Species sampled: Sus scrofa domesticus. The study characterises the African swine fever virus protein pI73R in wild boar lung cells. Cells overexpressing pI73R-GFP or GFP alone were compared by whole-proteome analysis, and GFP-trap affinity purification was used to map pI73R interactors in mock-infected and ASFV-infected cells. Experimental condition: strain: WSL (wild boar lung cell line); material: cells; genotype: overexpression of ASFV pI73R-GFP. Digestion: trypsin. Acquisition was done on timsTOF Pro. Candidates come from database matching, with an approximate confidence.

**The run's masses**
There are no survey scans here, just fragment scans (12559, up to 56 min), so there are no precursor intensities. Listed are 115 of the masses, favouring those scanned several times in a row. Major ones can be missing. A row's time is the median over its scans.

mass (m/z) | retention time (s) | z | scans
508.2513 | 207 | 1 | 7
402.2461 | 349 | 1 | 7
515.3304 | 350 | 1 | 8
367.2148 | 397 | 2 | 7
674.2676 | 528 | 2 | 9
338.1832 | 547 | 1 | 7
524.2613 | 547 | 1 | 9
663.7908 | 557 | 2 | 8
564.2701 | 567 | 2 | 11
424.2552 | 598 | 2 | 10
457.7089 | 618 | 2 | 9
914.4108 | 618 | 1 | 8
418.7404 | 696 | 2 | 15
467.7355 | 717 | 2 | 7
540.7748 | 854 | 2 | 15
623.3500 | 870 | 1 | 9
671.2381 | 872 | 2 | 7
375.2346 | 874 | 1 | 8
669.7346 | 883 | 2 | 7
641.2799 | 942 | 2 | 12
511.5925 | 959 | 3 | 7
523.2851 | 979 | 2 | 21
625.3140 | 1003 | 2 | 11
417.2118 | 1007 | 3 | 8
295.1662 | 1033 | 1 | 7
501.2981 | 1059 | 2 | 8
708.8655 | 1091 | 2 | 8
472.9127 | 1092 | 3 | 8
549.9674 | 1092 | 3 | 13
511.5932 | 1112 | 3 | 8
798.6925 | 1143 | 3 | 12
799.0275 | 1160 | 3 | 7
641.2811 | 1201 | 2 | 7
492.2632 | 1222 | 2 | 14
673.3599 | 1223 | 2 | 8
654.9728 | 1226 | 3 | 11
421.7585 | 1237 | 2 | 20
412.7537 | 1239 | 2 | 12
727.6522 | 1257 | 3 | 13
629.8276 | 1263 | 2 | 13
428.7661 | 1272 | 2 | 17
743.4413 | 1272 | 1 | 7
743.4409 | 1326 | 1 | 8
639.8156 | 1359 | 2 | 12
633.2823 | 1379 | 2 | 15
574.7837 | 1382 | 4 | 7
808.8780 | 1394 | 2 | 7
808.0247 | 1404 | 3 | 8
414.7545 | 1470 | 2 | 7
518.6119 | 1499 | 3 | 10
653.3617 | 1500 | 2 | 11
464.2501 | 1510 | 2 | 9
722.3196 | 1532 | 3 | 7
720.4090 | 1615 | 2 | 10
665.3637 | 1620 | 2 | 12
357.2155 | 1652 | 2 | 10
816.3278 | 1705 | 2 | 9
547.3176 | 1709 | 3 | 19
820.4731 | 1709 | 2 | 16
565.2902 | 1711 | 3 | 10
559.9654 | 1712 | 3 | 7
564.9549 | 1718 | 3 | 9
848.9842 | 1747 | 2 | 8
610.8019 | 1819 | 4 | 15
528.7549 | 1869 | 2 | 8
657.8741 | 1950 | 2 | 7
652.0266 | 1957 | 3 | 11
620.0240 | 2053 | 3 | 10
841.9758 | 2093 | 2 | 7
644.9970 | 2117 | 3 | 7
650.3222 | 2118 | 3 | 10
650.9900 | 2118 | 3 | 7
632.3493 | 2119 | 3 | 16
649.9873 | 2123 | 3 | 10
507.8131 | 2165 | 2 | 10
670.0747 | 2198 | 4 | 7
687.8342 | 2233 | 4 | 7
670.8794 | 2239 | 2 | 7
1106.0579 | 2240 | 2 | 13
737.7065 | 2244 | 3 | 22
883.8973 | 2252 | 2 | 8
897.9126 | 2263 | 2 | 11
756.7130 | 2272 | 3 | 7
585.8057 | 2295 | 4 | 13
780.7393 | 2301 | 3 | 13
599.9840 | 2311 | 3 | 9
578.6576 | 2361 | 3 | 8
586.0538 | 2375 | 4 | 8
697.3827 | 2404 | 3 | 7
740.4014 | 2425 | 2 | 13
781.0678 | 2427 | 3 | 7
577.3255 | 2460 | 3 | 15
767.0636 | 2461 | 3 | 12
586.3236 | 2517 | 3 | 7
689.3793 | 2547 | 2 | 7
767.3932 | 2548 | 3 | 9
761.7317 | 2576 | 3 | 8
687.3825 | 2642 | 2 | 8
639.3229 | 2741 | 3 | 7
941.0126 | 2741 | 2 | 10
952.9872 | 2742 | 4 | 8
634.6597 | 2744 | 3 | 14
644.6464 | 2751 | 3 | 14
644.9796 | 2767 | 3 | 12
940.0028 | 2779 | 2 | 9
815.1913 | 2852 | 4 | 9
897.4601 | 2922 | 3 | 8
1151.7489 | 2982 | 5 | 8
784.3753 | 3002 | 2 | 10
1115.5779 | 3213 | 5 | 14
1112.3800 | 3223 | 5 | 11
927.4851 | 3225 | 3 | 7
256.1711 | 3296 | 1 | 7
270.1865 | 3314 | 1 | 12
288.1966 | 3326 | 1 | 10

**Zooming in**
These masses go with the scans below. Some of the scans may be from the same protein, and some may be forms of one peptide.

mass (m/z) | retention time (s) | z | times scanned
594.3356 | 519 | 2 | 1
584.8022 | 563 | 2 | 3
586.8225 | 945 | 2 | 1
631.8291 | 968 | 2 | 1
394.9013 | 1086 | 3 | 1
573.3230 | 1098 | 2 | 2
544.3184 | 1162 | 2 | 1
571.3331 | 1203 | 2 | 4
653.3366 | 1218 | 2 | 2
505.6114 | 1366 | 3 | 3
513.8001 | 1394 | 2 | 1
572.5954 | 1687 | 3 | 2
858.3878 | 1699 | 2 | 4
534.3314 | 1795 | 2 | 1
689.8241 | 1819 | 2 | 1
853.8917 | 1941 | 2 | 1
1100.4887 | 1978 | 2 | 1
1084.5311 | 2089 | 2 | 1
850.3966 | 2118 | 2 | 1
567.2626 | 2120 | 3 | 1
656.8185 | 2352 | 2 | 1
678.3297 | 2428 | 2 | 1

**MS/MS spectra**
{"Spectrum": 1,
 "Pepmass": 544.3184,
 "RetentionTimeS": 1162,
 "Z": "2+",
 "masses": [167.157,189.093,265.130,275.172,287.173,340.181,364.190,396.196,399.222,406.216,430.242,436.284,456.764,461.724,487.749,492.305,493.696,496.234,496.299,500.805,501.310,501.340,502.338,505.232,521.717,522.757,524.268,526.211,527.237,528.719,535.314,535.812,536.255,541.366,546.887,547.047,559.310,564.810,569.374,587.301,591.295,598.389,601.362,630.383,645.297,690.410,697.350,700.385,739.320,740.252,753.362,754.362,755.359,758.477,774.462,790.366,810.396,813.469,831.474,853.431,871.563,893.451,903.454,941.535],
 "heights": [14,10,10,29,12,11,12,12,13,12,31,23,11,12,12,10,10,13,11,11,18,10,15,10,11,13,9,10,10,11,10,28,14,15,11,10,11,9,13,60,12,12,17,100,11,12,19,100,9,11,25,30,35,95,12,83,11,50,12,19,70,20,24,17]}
Leading candidate: SELKELIQK
Est. probability: 0.99
Protein: Protein S100-A6 (S100A6, Q2EN75)
Matched peaks: y2 (275.172) | y7^2 (436.284) | y8^2 (500.805) | y4 (501.340) | precursor-H2O^2 (535.314) | precursor-NH3^2 (535.812) | a5 (559.310) | b5 (587.301) | y5 (630.383) | b6 (700.385) | y6 (758.477) | b7 (813.469) | y7 (871.563) | b8 (941.535)

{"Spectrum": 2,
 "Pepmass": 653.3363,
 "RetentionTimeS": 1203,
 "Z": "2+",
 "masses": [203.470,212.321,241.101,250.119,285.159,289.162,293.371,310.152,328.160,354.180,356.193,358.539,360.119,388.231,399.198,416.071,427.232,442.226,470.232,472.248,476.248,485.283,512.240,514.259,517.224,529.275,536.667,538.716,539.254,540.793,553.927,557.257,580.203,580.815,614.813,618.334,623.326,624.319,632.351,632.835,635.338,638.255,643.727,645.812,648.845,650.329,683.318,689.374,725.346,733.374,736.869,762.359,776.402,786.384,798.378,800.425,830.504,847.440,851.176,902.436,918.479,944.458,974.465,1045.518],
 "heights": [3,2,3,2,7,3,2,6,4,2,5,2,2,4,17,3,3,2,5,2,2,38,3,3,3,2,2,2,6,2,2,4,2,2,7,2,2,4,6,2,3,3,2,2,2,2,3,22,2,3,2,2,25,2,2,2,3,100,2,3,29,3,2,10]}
Leading candidate: no reliable match

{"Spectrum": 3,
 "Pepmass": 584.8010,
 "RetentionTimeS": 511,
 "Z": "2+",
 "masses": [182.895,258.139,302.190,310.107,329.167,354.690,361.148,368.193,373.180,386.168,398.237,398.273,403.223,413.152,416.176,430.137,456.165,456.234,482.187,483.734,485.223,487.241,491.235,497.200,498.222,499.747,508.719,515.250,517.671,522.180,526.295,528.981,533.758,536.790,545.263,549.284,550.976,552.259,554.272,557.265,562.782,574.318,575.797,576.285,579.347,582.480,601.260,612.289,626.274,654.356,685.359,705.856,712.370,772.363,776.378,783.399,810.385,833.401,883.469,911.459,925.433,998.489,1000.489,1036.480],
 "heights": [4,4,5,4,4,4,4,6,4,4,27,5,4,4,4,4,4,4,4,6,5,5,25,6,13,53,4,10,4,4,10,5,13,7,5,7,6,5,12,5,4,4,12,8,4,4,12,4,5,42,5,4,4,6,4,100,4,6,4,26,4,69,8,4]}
Leading candidate: AVSQEQQPGPK
Est. probability: 0.99
Protein: ATP-binding cassette sub-family F member 1 (ABCF1, Q767L0)
Matched peaks: b4-H2O (368.193) | int. QEQ (386.168) | y4 (398.237) | y8^2 (456.234) | y9-NH3^2 (491.235) | b5-NH3 (498.222) | y9^2 (499.747) | b5 (515.250) | y5 (526.295) | y10^2 (549.284) | precursor-H2O^2 (575.797) | precursor-NH3^2 (576.285) | b6-NH3 (626.274) | y6 (654.356) | y7 (783.399) | y8 (911.459) | b9 (925.433) | y9 (998.489)

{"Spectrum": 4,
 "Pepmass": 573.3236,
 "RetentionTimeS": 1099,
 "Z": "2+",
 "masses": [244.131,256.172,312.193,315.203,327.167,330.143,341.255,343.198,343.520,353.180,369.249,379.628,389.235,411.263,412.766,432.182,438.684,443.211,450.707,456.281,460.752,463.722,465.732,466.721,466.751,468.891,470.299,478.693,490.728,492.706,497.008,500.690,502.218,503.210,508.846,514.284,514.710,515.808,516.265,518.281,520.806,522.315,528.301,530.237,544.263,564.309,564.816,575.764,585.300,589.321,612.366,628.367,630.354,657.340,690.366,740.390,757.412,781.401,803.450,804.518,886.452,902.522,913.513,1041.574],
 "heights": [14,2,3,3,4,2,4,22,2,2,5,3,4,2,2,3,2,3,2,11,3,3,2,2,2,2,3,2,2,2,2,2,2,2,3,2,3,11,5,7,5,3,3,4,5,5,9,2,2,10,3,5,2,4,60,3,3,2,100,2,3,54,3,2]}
Leading candidate: DKVLTAEELK
Est. probability: 0.99
Protein: Arginine--tRNA ligase, cytoplasmic (RARS1, A0A4X1U740)
Matched peaks: b2 (244.131) | a3 (315.203) | int. KVL (341.255) | b3 (343.198) | y3 (389.235) | int. AEEL (443.211) | b4 (456.281) | y9^2 (515.808) | y4 (518.281) | precursor-NH3^2 (564.816) | y5 (589.321) | b6 (628.367) | y6 (690.366) | b7-NH3 (740.390) | b7 (757.412) | y7 (803.450) | b8 (886.452) | y8 (902.522)

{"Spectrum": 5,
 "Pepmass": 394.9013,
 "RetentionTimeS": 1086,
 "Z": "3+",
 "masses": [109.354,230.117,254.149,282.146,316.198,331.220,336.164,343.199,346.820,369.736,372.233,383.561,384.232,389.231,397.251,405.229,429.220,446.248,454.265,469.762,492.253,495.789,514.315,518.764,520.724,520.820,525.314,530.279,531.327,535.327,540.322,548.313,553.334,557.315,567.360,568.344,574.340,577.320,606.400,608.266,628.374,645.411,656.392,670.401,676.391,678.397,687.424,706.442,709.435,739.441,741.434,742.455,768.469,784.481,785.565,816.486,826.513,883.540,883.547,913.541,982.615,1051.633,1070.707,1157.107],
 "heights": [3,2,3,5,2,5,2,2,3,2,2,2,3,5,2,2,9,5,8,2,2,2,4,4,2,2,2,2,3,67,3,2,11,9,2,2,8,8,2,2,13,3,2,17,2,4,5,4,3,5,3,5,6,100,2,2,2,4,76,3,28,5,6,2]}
Leading candidate: [Acetyl]-ASVVPLKDRR
Est. probability: 0.99
Protein: ATP synthase F(0) complex subunit f, mitochondrial (ATP5MF, Q95339)
Matched peaks: b3-H2O (282.146) | y2 (331.220) | y6-NH3^2 (384.232) | precursor-NH3^3 (389.231) | y3-NH3 (429.220) | y3 (446.248) | int. PLKD (454.265) | b9-H2O^2 (495.789) | y9^2 (535.327) | y4-NH3 (557.315) | y4 (574.340) | y5-NH3 (670.401) | y5 (687.424) | y6 (784.481) | y7 (883.547) | y8 (982.615) | y9-H2O (1051.633)

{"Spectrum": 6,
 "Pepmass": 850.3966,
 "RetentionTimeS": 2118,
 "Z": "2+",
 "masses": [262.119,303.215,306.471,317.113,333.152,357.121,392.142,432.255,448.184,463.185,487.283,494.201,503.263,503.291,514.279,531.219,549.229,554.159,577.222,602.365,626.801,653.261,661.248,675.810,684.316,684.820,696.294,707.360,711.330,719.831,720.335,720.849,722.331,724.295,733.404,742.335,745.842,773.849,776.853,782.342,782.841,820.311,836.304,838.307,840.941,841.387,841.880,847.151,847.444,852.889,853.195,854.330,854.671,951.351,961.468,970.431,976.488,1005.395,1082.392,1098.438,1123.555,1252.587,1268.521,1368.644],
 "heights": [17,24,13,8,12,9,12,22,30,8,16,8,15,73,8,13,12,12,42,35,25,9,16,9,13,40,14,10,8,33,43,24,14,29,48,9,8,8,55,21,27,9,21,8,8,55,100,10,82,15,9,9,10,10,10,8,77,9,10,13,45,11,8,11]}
Leading candidate: FNADEFENMVAEKR
Est. probability: 0.90
Protein: Large ribosomal subunit protein uL16 (RPL10, Q29195)
Matched peaks: b2 (262.119) | y2 (303.215) | b3 (333.152) | int. DEF (392.142) | y3 (432.255) | b4 (448.184) | int. ADEF (463.185) | y4 (503.291) | a5 (549.229) | b5 (577.222) | y5 (602.365) | y10^2 (626.801) | y11-NH3^2 (675.810) | y11^2 (684.316) | a6 (696.294) | y12-NH3^2 (711.330) | y12^2 (719.831) | y12^2 M+1 (720.335) | b6 (724.295) | y6 (733.404) | y13^2 (776.853) | b7-NH3 (836.304) | precursor-H2O^2 (841.387) | precursor-NH3^2 (841.880) | y7 (847.444) | y8 (976.488) | b9 (1098.438) | y9 (1123.555) | y10 (1252.587) | b11 (1268.521)

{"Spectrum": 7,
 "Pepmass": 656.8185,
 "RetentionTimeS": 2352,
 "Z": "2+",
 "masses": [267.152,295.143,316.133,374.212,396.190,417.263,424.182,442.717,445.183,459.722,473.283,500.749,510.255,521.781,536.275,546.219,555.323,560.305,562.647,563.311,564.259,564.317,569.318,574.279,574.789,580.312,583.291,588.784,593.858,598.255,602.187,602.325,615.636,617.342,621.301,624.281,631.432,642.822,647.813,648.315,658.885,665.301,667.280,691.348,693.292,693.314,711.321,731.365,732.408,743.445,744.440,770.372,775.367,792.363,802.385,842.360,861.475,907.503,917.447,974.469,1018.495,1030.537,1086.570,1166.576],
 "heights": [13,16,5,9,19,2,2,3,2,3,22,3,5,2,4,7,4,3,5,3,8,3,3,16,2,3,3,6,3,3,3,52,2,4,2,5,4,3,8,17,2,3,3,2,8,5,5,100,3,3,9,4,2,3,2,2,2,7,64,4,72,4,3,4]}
Leading candidate: FFTWEEVAQR
Est. probability: 0.99
Protein: Acyl-CoA (8-3)-desaturase (A0A8D1TZ83)
Matched peaks: a2 (267.152) | b2 (295.143) | y3 (374.212) | b3 (396.190) | y4 (473.283) | y8-H2O^2 (500.749) | int. TWEE (546.219) | b4-H2O (564.259) | y9-H2O^2 (574.279) | y9^2 (583.291) | y5 (602.325) | precursor-H2O^2 (647.813) | precursor-NH3^2 (648.315) | b5 (711.321) | y6 (731.365) | y7 (917.447) | y8 (1018.495)

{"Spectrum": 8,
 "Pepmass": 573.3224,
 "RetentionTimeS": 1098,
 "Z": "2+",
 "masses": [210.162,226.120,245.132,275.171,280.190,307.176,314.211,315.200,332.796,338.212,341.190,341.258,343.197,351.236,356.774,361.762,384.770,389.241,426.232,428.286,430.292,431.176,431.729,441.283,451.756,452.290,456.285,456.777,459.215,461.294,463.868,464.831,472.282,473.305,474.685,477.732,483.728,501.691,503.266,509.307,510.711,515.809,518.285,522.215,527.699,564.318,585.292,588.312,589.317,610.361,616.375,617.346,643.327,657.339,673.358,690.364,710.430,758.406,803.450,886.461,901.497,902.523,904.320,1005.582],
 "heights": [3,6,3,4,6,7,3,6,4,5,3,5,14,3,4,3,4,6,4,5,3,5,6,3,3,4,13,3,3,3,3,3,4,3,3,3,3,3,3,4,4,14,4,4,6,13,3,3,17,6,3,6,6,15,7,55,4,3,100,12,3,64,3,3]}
The same precursor as scan 4 and at about the same time. Shared peaks include that scan's b8, y3, y4, y5, y6, y7, y8 and y9^2.
Leading candidate: DKVLTAEELK
Est. probability: 0.99
Protein: Arginine--tRNA ligase, cytoplasmic (RARS1, A0A4X1U740)
Matched peaks: b2-H2O (226.120) | a3 (315.200) | int. KVL (341.258) | b3 (343.197) | y3 (389.241) | a4 (428.286) | int. TAEE (431.176) | y8^2 (451.756) | b4 (456.285) | y9^2 (515.809) | y4 (518.285) | precursor-H2O^2 (564.318) | y5 (589.317) | b6-H2O (610.361) | y6 (690.364) | y7 (803.450) | b8 (886.461) | y8 (902.523)

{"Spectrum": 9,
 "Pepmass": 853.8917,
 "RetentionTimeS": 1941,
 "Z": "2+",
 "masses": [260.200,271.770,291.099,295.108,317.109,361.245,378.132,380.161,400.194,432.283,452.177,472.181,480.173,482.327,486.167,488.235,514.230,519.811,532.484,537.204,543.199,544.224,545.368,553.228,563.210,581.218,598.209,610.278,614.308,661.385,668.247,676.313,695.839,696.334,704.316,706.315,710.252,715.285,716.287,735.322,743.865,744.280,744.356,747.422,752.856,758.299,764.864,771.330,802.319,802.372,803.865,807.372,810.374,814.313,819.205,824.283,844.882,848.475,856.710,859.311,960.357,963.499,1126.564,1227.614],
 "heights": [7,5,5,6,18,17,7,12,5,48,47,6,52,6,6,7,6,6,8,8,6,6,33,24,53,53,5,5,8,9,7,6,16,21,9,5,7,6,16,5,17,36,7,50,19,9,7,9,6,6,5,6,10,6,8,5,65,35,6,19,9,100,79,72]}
Leading candidate: SDGGYTYDTSDLATIK
Est. probability: 0.99
Protein: Arginine--tRNA ligase, cytoplasmic (RARS1, A0A4X1U740)
Matched peaks: y2 (260.200) | b4 (317.109) | y3 (361.245) | y4 (432.283) | a5 (452.177) | b5 (480.173) | y5 (545.368) | a6 (553.228) | b6-H2O (563.210) | b6 (581.218) | y11^2 (614.308) | y12^2 (695.839) | y12^2 M+1 (696.334) | a7 (716.287) | y14-H2O^2 (743.865) | b7 (744.280) | y14-NH3^2 (744.356) | y7 (747.422) | y14^2 (752.856) | y15^2 (810.374) | precursor-H2O^2 (844.882) | y8 (848.475) | b8 (859.311) | b9 (960.357) | y9 (963.499) | y10 (1126.564) | y11 (1227.614)

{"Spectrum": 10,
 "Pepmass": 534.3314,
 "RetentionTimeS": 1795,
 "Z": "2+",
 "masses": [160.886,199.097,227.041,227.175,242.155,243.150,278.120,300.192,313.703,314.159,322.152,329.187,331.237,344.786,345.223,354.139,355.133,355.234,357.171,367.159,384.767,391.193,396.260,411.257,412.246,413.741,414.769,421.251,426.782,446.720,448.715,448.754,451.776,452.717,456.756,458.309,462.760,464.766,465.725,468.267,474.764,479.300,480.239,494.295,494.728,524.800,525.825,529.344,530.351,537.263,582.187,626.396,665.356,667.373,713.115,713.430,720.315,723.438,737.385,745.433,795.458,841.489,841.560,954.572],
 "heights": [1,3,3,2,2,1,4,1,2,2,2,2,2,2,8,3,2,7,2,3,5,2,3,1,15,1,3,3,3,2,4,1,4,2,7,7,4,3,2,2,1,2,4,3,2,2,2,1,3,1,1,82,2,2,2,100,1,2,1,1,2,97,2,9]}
Leading candidate: ILQSPALGLR
Est. probability: 0.99
Protein: Ras GTPase-activating-like protein IQGAP1 (ZNF774, A0A8D1QUC7)
Matched peaks: b2 (227.175) | y6^2 (313.703) | y3 (345.223) | b3 (355.234) | y8-H2O^2 (412.246) | y8^2 (421.251) | y4 (458.309) | precursor-NH3^2 (525.825) | y5 (529.344) | y6 (626.396) | y7 (713.430) | b7 (723.438) | y8 (841.489) | y9 (954.572)

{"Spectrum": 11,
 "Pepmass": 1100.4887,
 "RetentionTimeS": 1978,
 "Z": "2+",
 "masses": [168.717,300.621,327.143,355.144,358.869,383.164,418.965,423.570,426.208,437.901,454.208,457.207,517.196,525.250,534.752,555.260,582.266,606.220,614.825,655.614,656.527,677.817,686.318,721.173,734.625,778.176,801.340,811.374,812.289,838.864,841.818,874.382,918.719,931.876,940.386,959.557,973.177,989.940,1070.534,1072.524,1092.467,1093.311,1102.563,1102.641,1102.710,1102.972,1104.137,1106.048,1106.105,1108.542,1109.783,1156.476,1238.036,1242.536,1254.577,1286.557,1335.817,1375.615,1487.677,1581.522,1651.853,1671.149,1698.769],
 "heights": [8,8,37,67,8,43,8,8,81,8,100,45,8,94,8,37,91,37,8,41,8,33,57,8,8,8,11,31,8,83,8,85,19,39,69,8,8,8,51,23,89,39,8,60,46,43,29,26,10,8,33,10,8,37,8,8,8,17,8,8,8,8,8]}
Leading candidate: no peptide assigned

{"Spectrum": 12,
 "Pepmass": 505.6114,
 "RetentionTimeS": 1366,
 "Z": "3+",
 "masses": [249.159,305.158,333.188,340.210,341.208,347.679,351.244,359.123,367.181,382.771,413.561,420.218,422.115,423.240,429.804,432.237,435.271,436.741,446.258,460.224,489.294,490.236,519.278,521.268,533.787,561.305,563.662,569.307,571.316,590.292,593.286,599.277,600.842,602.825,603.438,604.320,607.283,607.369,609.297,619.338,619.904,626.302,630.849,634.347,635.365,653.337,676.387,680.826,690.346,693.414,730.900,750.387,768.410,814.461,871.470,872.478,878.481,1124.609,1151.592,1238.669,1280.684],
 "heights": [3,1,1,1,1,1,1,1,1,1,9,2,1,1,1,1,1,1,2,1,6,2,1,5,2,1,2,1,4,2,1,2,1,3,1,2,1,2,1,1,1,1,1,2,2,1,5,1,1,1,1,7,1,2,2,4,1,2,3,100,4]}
Leading candidate: YIPNRGPLDKWR
Est. probability: 0.99
Protein: Large ribosomal subunit protein uL16 (RPL10, Q29195)
Matched peaks: a2 (249.159) | y10^3 (413.561) | y3 (489.294) | b10-NH3^2 (569.307) | y9^2 (571.316) | y4 (604.320) | int. PNRGPL (635.365) | y11^2 (676.387) | y6 (814.461) | y7 (871.470) | y9-NH3 (1124.609) | y10 (1238.669)

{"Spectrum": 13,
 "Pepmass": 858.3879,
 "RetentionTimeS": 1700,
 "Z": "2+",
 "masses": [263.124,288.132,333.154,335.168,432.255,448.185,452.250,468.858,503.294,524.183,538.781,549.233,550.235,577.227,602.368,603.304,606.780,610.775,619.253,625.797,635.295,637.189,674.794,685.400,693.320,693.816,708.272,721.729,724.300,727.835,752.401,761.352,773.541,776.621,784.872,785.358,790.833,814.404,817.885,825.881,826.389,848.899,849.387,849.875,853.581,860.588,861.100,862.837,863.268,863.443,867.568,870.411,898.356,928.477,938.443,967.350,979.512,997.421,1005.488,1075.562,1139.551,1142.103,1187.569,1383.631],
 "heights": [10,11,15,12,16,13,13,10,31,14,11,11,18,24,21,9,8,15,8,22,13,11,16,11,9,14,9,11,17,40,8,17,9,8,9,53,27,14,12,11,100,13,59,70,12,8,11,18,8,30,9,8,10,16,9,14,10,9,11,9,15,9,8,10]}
Compared with scan 6, this peptide measures about 15.98 Da heavier. Recurring here: scan 6's b3, b4, b5, b6, y3, y4 and y5. Moved by the same mass, divided by the ion's charge: that scan's y7 to 863.443, y9 to 1139.551, y12^2 to 727.835.
Leading candidate: FNADEFENM[Oxidation]VAEKR
Est. probability: 0.99
Protein: Large ribosomal subunit protein uL16 (RPL10, Q29195)
Matched peaks: b3 (333.154) | y3 (432.255) | b4 (448.185) | y4 (503.294) | a5 (549.233) | b5 (577.227) | y5 (602.368) | y10-H2O^2 (625.797) | y6-CH4SO (685.400) | b6 (724.300) | y12^2 (727.835) | precursor-CH4SO^2 (826.389) | precursor-H2O^2 (849.387) | precursor-NH3^2 (849.875) | y7 (863.443) | y9-CH4SO (1075.562) | y9 (1139.551) | y11 (1383.631)

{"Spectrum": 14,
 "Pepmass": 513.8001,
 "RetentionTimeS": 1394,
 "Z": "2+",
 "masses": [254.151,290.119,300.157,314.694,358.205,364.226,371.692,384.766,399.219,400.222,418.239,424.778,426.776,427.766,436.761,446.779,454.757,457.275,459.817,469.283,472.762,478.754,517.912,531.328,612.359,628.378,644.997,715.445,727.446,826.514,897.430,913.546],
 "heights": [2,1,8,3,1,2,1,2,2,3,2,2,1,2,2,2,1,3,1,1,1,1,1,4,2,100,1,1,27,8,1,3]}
Compared with scan 5, this peptide measures about 156.10 Da lighter. Moved by the same mass: scan 5's y4 to 418.239 (y3 here), y5 to 531.328 (y4 here), y6 to 628.378 (y5 here), y7 to 727.446 (y6 here), y8 to 826.514 (y7 here).
Leading candidate: [Acetyl]-ASVVPLKDR
Est. probability: 0.99
Protein: ATP synthase F(0) complex subunit f, mitochondrial (ATP5MF, Q95339)
Matched peaks: b3 (300.157) | y5^2 (314.694) | y6^2 (364.226) | b4 (399.219) | y3 (418.239) | y8^2 (457.275) | y4 (531.328) | y5 (628.378) | y6 (727.446) | y7 (826.514) | y8 (913.546)

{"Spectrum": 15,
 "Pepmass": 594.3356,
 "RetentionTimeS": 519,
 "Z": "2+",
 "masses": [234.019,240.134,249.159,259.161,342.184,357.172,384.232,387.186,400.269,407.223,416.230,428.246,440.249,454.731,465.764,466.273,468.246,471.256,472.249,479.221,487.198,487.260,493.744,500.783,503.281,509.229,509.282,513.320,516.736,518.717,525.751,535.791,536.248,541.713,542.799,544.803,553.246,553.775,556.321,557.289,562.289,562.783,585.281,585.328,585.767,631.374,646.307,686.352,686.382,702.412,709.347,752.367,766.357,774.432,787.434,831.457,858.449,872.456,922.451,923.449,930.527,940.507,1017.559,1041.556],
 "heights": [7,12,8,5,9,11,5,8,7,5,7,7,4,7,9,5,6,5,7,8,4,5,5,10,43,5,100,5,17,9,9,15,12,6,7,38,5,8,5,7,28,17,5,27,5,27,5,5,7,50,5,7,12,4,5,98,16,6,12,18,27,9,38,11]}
Leading candidate: VASVEAKPSATK
Est. probability: 0.99
Protein: Histone H1.1 (A0A480TW51)
Matched peaks: b3-H2O (240.134) | int. ASVE (387.186) | y8-H2O^2 (407.223) | y8^2 (416.230) | int. VEAK (428.246) | y9^2 (465.764) | b5-H2O (468.246) | y5 (503.281) | y10^2 (509.282) | y11-H2O^2 (535.791) | y11^2 (544.803) | b6 (557.289) | precursor-H2O^2 (585.328) | y6 (631.374) | y7 (702.412) | y8 (831.457) | y9 (930.527) | b10 (940.507) | y10 (1017.559) | b11 (1041.556)

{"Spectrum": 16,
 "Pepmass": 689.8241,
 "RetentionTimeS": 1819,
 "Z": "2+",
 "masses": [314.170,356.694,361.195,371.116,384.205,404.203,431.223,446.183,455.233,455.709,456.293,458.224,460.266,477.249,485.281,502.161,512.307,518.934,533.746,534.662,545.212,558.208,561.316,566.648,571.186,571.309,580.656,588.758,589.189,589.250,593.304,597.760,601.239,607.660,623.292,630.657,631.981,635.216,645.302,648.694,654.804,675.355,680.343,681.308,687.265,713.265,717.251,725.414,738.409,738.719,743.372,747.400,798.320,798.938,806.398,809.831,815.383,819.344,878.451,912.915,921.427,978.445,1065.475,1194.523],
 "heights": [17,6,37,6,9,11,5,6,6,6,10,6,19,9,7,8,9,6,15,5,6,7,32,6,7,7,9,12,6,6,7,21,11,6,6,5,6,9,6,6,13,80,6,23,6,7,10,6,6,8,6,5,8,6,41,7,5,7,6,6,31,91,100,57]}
Leading candidate: ALESGDMNTVWR
Est. probability: 0.99
Protein: Ras GTPase-activating-like protein IQGAP1 (ZNF774, A0A8D1QUC7)
Matched peaks: b3 (314.170) | y2 (361.195) | b5 (458.224) | y3 (460.266) | y4 (561.316) | y10-H2O^2 (588.758) | y10-NH3^2 (589.250) | y10^2 (597.760) | y11-H2O^2 (645.302) | y5 (675.355) | precursor-NH3^2 (681.308) | y6 (806.398) | y7 (921.427) | y8 (978.445) | y9 (1065.475) | y10 (1194.523)

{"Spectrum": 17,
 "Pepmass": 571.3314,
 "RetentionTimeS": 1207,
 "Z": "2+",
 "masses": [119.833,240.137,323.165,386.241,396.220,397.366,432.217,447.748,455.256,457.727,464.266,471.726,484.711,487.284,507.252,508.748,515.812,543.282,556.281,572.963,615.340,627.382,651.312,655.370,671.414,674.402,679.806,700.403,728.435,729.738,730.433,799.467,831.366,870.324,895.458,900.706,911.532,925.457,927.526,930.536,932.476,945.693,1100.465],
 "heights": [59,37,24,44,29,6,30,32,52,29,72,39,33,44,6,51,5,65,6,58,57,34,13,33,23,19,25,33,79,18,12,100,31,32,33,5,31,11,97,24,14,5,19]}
Leading candidate: TLQALQTPAAK
Est. probability: 0.99
Protein: Ras GTPase-activating-like protein IQGAP1 (ZNF774, A0A8D1QUC7)
Matched peaks: y4 (386.241) | b4-H2O (396.220) | y9-H2O^2 (455.256) | y9^2 (464.266) | y5 (487.284) | y6 (615.340) | a6 (627.382) | b6 (655.370) | y7 (728.435) | y8 (799.467) | y9 (927.526)

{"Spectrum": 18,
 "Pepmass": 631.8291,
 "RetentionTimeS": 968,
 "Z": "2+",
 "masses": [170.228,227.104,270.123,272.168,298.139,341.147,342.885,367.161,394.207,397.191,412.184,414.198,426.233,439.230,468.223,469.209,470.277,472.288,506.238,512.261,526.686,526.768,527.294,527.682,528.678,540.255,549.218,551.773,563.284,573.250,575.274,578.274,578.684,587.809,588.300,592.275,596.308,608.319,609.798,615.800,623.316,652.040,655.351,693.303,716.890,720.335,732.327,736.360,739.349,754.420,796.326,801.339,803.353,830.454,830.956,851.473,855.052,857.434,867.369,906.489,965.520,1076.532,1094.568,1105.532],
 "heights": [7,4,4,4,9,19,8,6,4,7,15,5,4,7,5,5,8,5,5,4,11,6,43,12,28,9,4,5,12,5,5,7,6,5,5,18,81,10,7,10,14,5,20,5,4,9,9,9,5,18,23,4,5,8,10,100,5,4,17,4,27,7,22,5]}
Leading candidate: APENPVQGPTPR
Est. probability: 0.99
Protein: Acyl-CoA (8-3)-desaturase (A0A8D1TZ83)
Matched peaks: int. PE (227.104) | y2 (272.168) | b3 (298.139) | int. PEN (341.147) | b4 (412.184) | y8^2 (426.233) | int. NPVQ (439.230) | y4 (470.277) | y5 (527.294) | y11^2 (596.308) | precursor-NH3^2 (623.316) | y6 (655.351) | b7 (736.360) | y7 (754.420) | y8 (851.473) | y9 (965.520) | y10-H2O (1076.532) | y10 (1094.568)

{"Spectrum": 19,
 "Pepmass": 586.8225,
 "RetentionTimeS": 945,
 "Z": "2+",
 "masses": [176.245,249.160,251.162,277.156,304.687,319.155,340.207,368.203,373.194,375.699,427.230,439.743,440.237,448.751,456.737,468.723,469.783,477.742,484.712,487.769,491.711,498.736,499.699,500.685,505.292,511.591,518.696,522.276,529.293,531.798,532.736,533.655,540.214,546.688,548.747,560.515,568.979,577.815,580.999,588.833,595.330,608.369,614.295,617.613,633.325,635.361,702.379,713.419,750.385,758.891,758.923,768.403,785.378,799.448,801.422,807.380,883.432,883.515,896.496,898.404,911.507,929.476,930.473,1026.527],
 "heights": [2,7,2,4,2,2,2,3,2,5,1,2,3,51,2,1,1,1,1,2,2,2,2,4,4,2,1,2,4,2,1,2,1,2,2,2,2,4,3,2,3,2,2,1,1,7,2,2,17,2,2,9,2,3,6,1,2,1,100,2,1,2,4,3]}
Relative to scan 12, this peptide measures about 342.18 Da lighter. Moved by the same mass, divided by the ion's charge: that scan's y7 to 529.293 (y5 here), y10 to 896.496 (y8 here), y11^2 to 505.292 (y9^2 here).
Leading candidate: YIPNRGPLDK
Est. probability: 0.99
Protein: Large ribosomal subunit protein uL16 (RPL10, Q29195)
Matched peaks: a2 (249.160) | b2 (277.156) | int. PNR (368.203) | y8-H2O^2 (439.743) | y8-NH3^2 (440.237) | y8^2 (448.751) | y9^2 (505.292) | int. PNRGP (522.276) | y5 (529.293) | precursor-H2O^2 (577.815) | int. PNRGPL (635.361) | y7 (799.448) | a8 (883.515) | y8 (896.496) | b8 (911.507) | b9 (1026.527)

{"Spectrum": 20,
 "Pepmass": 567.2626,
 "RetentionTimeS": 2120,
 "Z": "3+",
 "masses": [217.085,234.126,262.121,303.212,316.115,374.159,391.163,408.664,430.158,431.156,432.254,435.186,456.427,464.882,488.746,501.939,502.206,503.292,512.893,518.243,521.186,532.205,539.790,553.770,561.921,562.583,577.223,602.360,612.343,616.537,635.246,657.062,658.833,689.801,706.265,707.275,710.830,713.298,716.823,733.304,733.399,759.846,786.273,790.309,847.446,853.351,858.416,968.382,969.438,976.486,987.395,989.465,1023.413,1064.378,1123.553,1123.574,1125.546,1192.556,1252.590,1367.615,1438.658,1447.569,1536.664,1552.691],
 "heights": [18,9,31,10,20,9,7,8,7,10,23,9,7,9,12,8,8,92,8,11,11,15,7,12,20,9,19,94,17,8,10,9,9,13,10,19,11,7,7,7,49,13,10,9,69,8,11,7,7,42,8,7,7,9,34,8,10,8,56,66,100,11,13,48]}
The same neutral mass as scan 6, in a different charge state and at about the same time. Shared peaks include scan 6's y3, y4, y5, y6, y7, y8, y9 and y10.
Leading candidate: FNADEFENMVAEKR
Est. probability: 0.99
Protein: Large ribosomal subunit protein uL16 (RPL10, Q29195)
Matched peaks: a2 (234.126) | b2 (262.121) | y2 (303.212) | int. ADE (316.115) | int. FEN (391.163) | int. NADE (430.158) | b4-NH3 (431.156) | y3 (432.254) | y8^2 (488.746) | y4 (503.292) | int. DEFE (521.186) | y9-NH3^2 (553.770) | b5 (577.223) | y5 (602.360) | y12-H2O^2 (710.830) | y6 (733.399) | y7 (847.446) | y8 (976.486) | y9 (1123.553) | y10 (1252.590) | y11 (1367.615) | y12 (1438.658) | y13 (1552.691)

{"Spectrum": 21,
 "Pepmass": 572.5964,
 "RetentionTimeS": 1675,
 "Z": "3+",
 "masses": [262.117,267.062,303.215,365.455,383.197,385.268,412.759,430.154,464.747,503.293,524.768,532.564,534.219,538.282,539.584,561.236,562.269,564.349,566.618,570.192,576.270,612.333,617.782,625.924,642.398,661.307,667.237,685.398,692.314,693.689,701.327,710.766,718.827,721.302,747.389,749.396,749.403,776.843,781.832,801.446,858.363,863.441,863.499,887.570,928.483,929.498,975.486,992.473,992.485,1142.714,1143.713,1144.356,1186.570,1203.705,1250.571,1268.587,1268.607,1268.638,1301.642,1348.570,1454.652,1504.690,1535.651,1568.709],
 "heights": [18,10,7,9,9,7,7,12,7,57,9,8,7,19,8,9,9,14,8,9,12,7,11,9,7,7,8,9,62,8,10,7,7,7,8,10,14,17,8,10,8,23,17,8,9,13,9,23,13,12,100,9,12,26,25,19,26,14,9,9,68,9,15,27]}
Against scan 6, this peptide measures about 15.99 Da heavier. Recurring here: scan 6's b2, y2 and y4. Shifted by that mass, divided by the ion's charge: that scan's y6 to 749.396, y7 to 863.441, y8 to 992.485, y10 to 1268.587, y11^2 to 692.314.
Leading candidate: FNADEFENM[Oxidation]VAEKR
Est. probability: 0.99
Protein: Large ribosomal subunit protein uL16 (RPL10, Q29195)
Matched peaks: b2 (262.117) | y2 (303.215) | int. NADE (430.154) | y4 (503.293) | y6-CH4SO (685.398) | y11^2 (692.314) | y12-H2O^2 (718.827) | y6 (749.396) | y7 (863.441) | y8-CH4SO (928.483) | y8 (992.485) | y10-H2O (1250.571) | y10 (1268.587) | y12 (1454.652) | y13 (1568.709)

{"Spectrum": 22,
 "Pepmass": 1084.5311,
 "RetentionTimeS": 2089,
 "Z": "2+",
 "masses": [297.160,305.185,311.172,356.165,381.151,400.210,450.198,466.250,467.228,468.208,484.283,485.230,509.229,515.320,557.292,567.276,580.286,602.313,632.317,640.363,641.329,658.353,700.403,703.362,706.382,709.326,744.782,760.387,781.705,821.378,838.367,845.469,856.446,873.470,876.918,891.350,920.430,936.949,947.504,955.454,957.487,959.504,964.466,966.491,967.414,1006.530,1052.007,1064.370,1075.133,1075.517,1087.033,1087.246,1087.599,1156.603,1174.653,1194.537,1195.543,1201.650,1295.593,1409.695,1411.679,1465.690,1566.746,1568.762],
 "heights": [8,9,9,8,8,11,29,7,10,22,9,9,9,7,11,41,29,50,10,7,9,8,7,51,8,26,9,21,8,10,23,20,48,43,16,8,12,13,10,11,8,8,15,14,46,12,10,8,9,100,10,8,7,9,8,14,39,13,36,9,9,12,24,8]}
Leading candidate: QLSSSVTGLTNIEEENYQR
Est. probability: 0.99
Protein: Ras GTPase-activating-like protein IQGAP1 (ZNF774, A0A8D1QUC7)
Matched peaks: b3-H2O (311.172) | y3 (466.250) | b5-H2O (485.230) | y4 (580.286) | b6 (602.313) | b7 (703.362) | y5 (709.326) | b8 (760.387) | y6 (838.367) | a9 (845.469) | b9-NH3 (856.446) | b9 (873.470) | y15^2 (876.918) | y16^2 (920.430) | y17-NH3^2 (955.454) | b10-NH3 (957.487) | y7 (967.414) | precursor-H2O^2 (1075.517) | y9 (1194.537) | b12 (1201.650) | y10 (1295.593) | y12 (1465.690) | y13 (1566.746)

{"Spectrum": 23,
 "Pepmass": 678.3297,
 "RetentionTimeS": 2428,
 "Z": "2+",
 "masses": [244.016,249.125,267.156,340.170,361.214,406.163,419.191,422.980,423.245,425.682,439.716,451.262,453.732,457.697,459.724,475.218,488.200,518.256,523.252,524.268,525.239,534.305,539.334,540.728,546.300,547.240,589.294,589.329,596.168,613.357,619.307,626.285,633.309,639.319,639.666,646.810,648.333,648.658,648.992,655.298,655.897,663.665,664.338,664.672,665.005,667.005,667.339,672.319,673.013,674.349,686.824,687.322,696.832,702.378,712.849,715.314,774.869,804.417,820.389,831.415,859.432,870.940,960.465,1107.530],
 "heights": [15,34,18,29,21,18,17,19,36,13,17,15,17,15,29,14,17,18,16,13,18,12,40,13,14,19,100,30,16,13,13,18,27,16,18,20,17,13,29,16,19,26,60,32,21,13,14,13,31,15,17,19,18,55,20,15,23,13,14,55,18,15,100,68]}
Leading candidate: TFFEELAVEDR
Est. probability: 0.99
Protein: ATP-binding cassette sub-family F member 1 (ABCF1, Q767L0)
Matched peaks: b2 (249.125) | int. FEE (406.163) | y3 (419.191) | y4 (518.256) | b4 (525.239) | y5 (589.294) | y6 (702.378) | b7-H2O (820.389) | y7 (831.415) | y8 (960.465) | y9 (1107.530)

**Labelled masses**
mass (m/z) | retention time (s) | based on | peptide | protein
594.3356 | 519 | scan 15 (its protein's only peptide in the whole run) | VASVEAKPSATK | Histone H1.1 (A0A480TW51) (rests on one peptide)
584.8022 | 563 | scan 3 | AVSQEQQPGPK | ABCF1
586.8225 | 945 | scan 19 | YIPNRGPLDK | RPL10
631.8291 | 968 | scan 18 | APENPVQGPTPR | Acyl-CoA (8-3)-desaturase (A0A8D1TZ83)
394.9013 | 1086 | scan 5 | [Acetyl]-ASVVPLKDRR | ATP5MF
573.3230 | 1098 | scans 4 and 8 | DKVLTAEELK | RARS1
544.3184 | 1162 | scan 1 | SELKELIQK | S100A6
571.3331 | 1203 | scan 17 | TLQALQTPAAK | ZNF774
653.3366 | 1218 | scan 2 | unlabelled | -
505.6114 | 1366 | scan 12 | YIPNRGPLDKWR | RPL10
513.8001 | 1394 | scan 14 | [Acetyl]-ASVVPLKDR | ATP5MF
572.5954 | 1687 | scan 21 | FNADEFENM[Oxidation]VAEKR | RPL10
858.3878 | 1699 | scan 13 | FNADEFENM[Oxidation]VAEKR | RPL10
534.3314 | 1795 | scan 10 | ILQSPALGLR | ZNF774
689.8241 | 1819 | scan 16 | ALESGDMNTVWR | ZNF774
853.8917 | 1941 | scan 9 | SDGGYTYDTSDLATIK | RARS1
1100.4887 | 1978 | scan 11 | unlabelled | -
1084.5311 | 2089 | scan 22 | QLSSSVTGLTNIEEENYQR | ZNF774
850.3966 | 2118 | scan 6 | FNADEFENMVAEKR | RPL10
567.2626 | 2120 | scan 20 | FNADEFENMVAEKR | RPL10
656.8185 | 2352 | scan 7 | FFTWEEVAQR | Acyl-CoA (8-3)-desaturase (A0A8D1TZ83)
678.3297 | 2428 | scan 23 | TFFEELAVEDR | ABCF1

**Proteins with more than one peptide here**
- Scans 3 and 23: 2 peptides of ATP-binding cassette sub-family F member 1 (ABCF1, Q767L0). These scans cover residues 40-50 and 165-175 of its 807 residues.
- Scans 4, 8 and 9: 2 peptides of Arginine--tRNA ligase, cytoplasmic (RARS1, A0A4X1U740). These scans cover residues 378-393 and 483-492 of its 665 residues.
- Scans 5 and 14: 2 peptides of ATP synthase F(0) complex subunit f, mitochondrial (ATP5MF, Q95339). These scans cover residues 2-11 of its 88 residues.
- Scans 6, 12, 13, 19, 20 and 21: 3 peptides of Large ribosomal subunit protein uL16 (RPL10, Q29195). These scans cover residues 176-189 and 199-210 of its 214 residues.
- Scans 7 and 18: 2 peptides of Acyl-CoA (8-3)-desaturase (A0A8D1TZ83). These scans cover residues 2-23 of its 514 residues.
- Scans 10, 16, 17 and 22: 4 peptides of Ras GTPase-activating-like protein IQGAP1 (ZNF774, A0A8D1QUC7). These scans cover residues 379-388, 518-548 and 609-619 of its 1709 residues.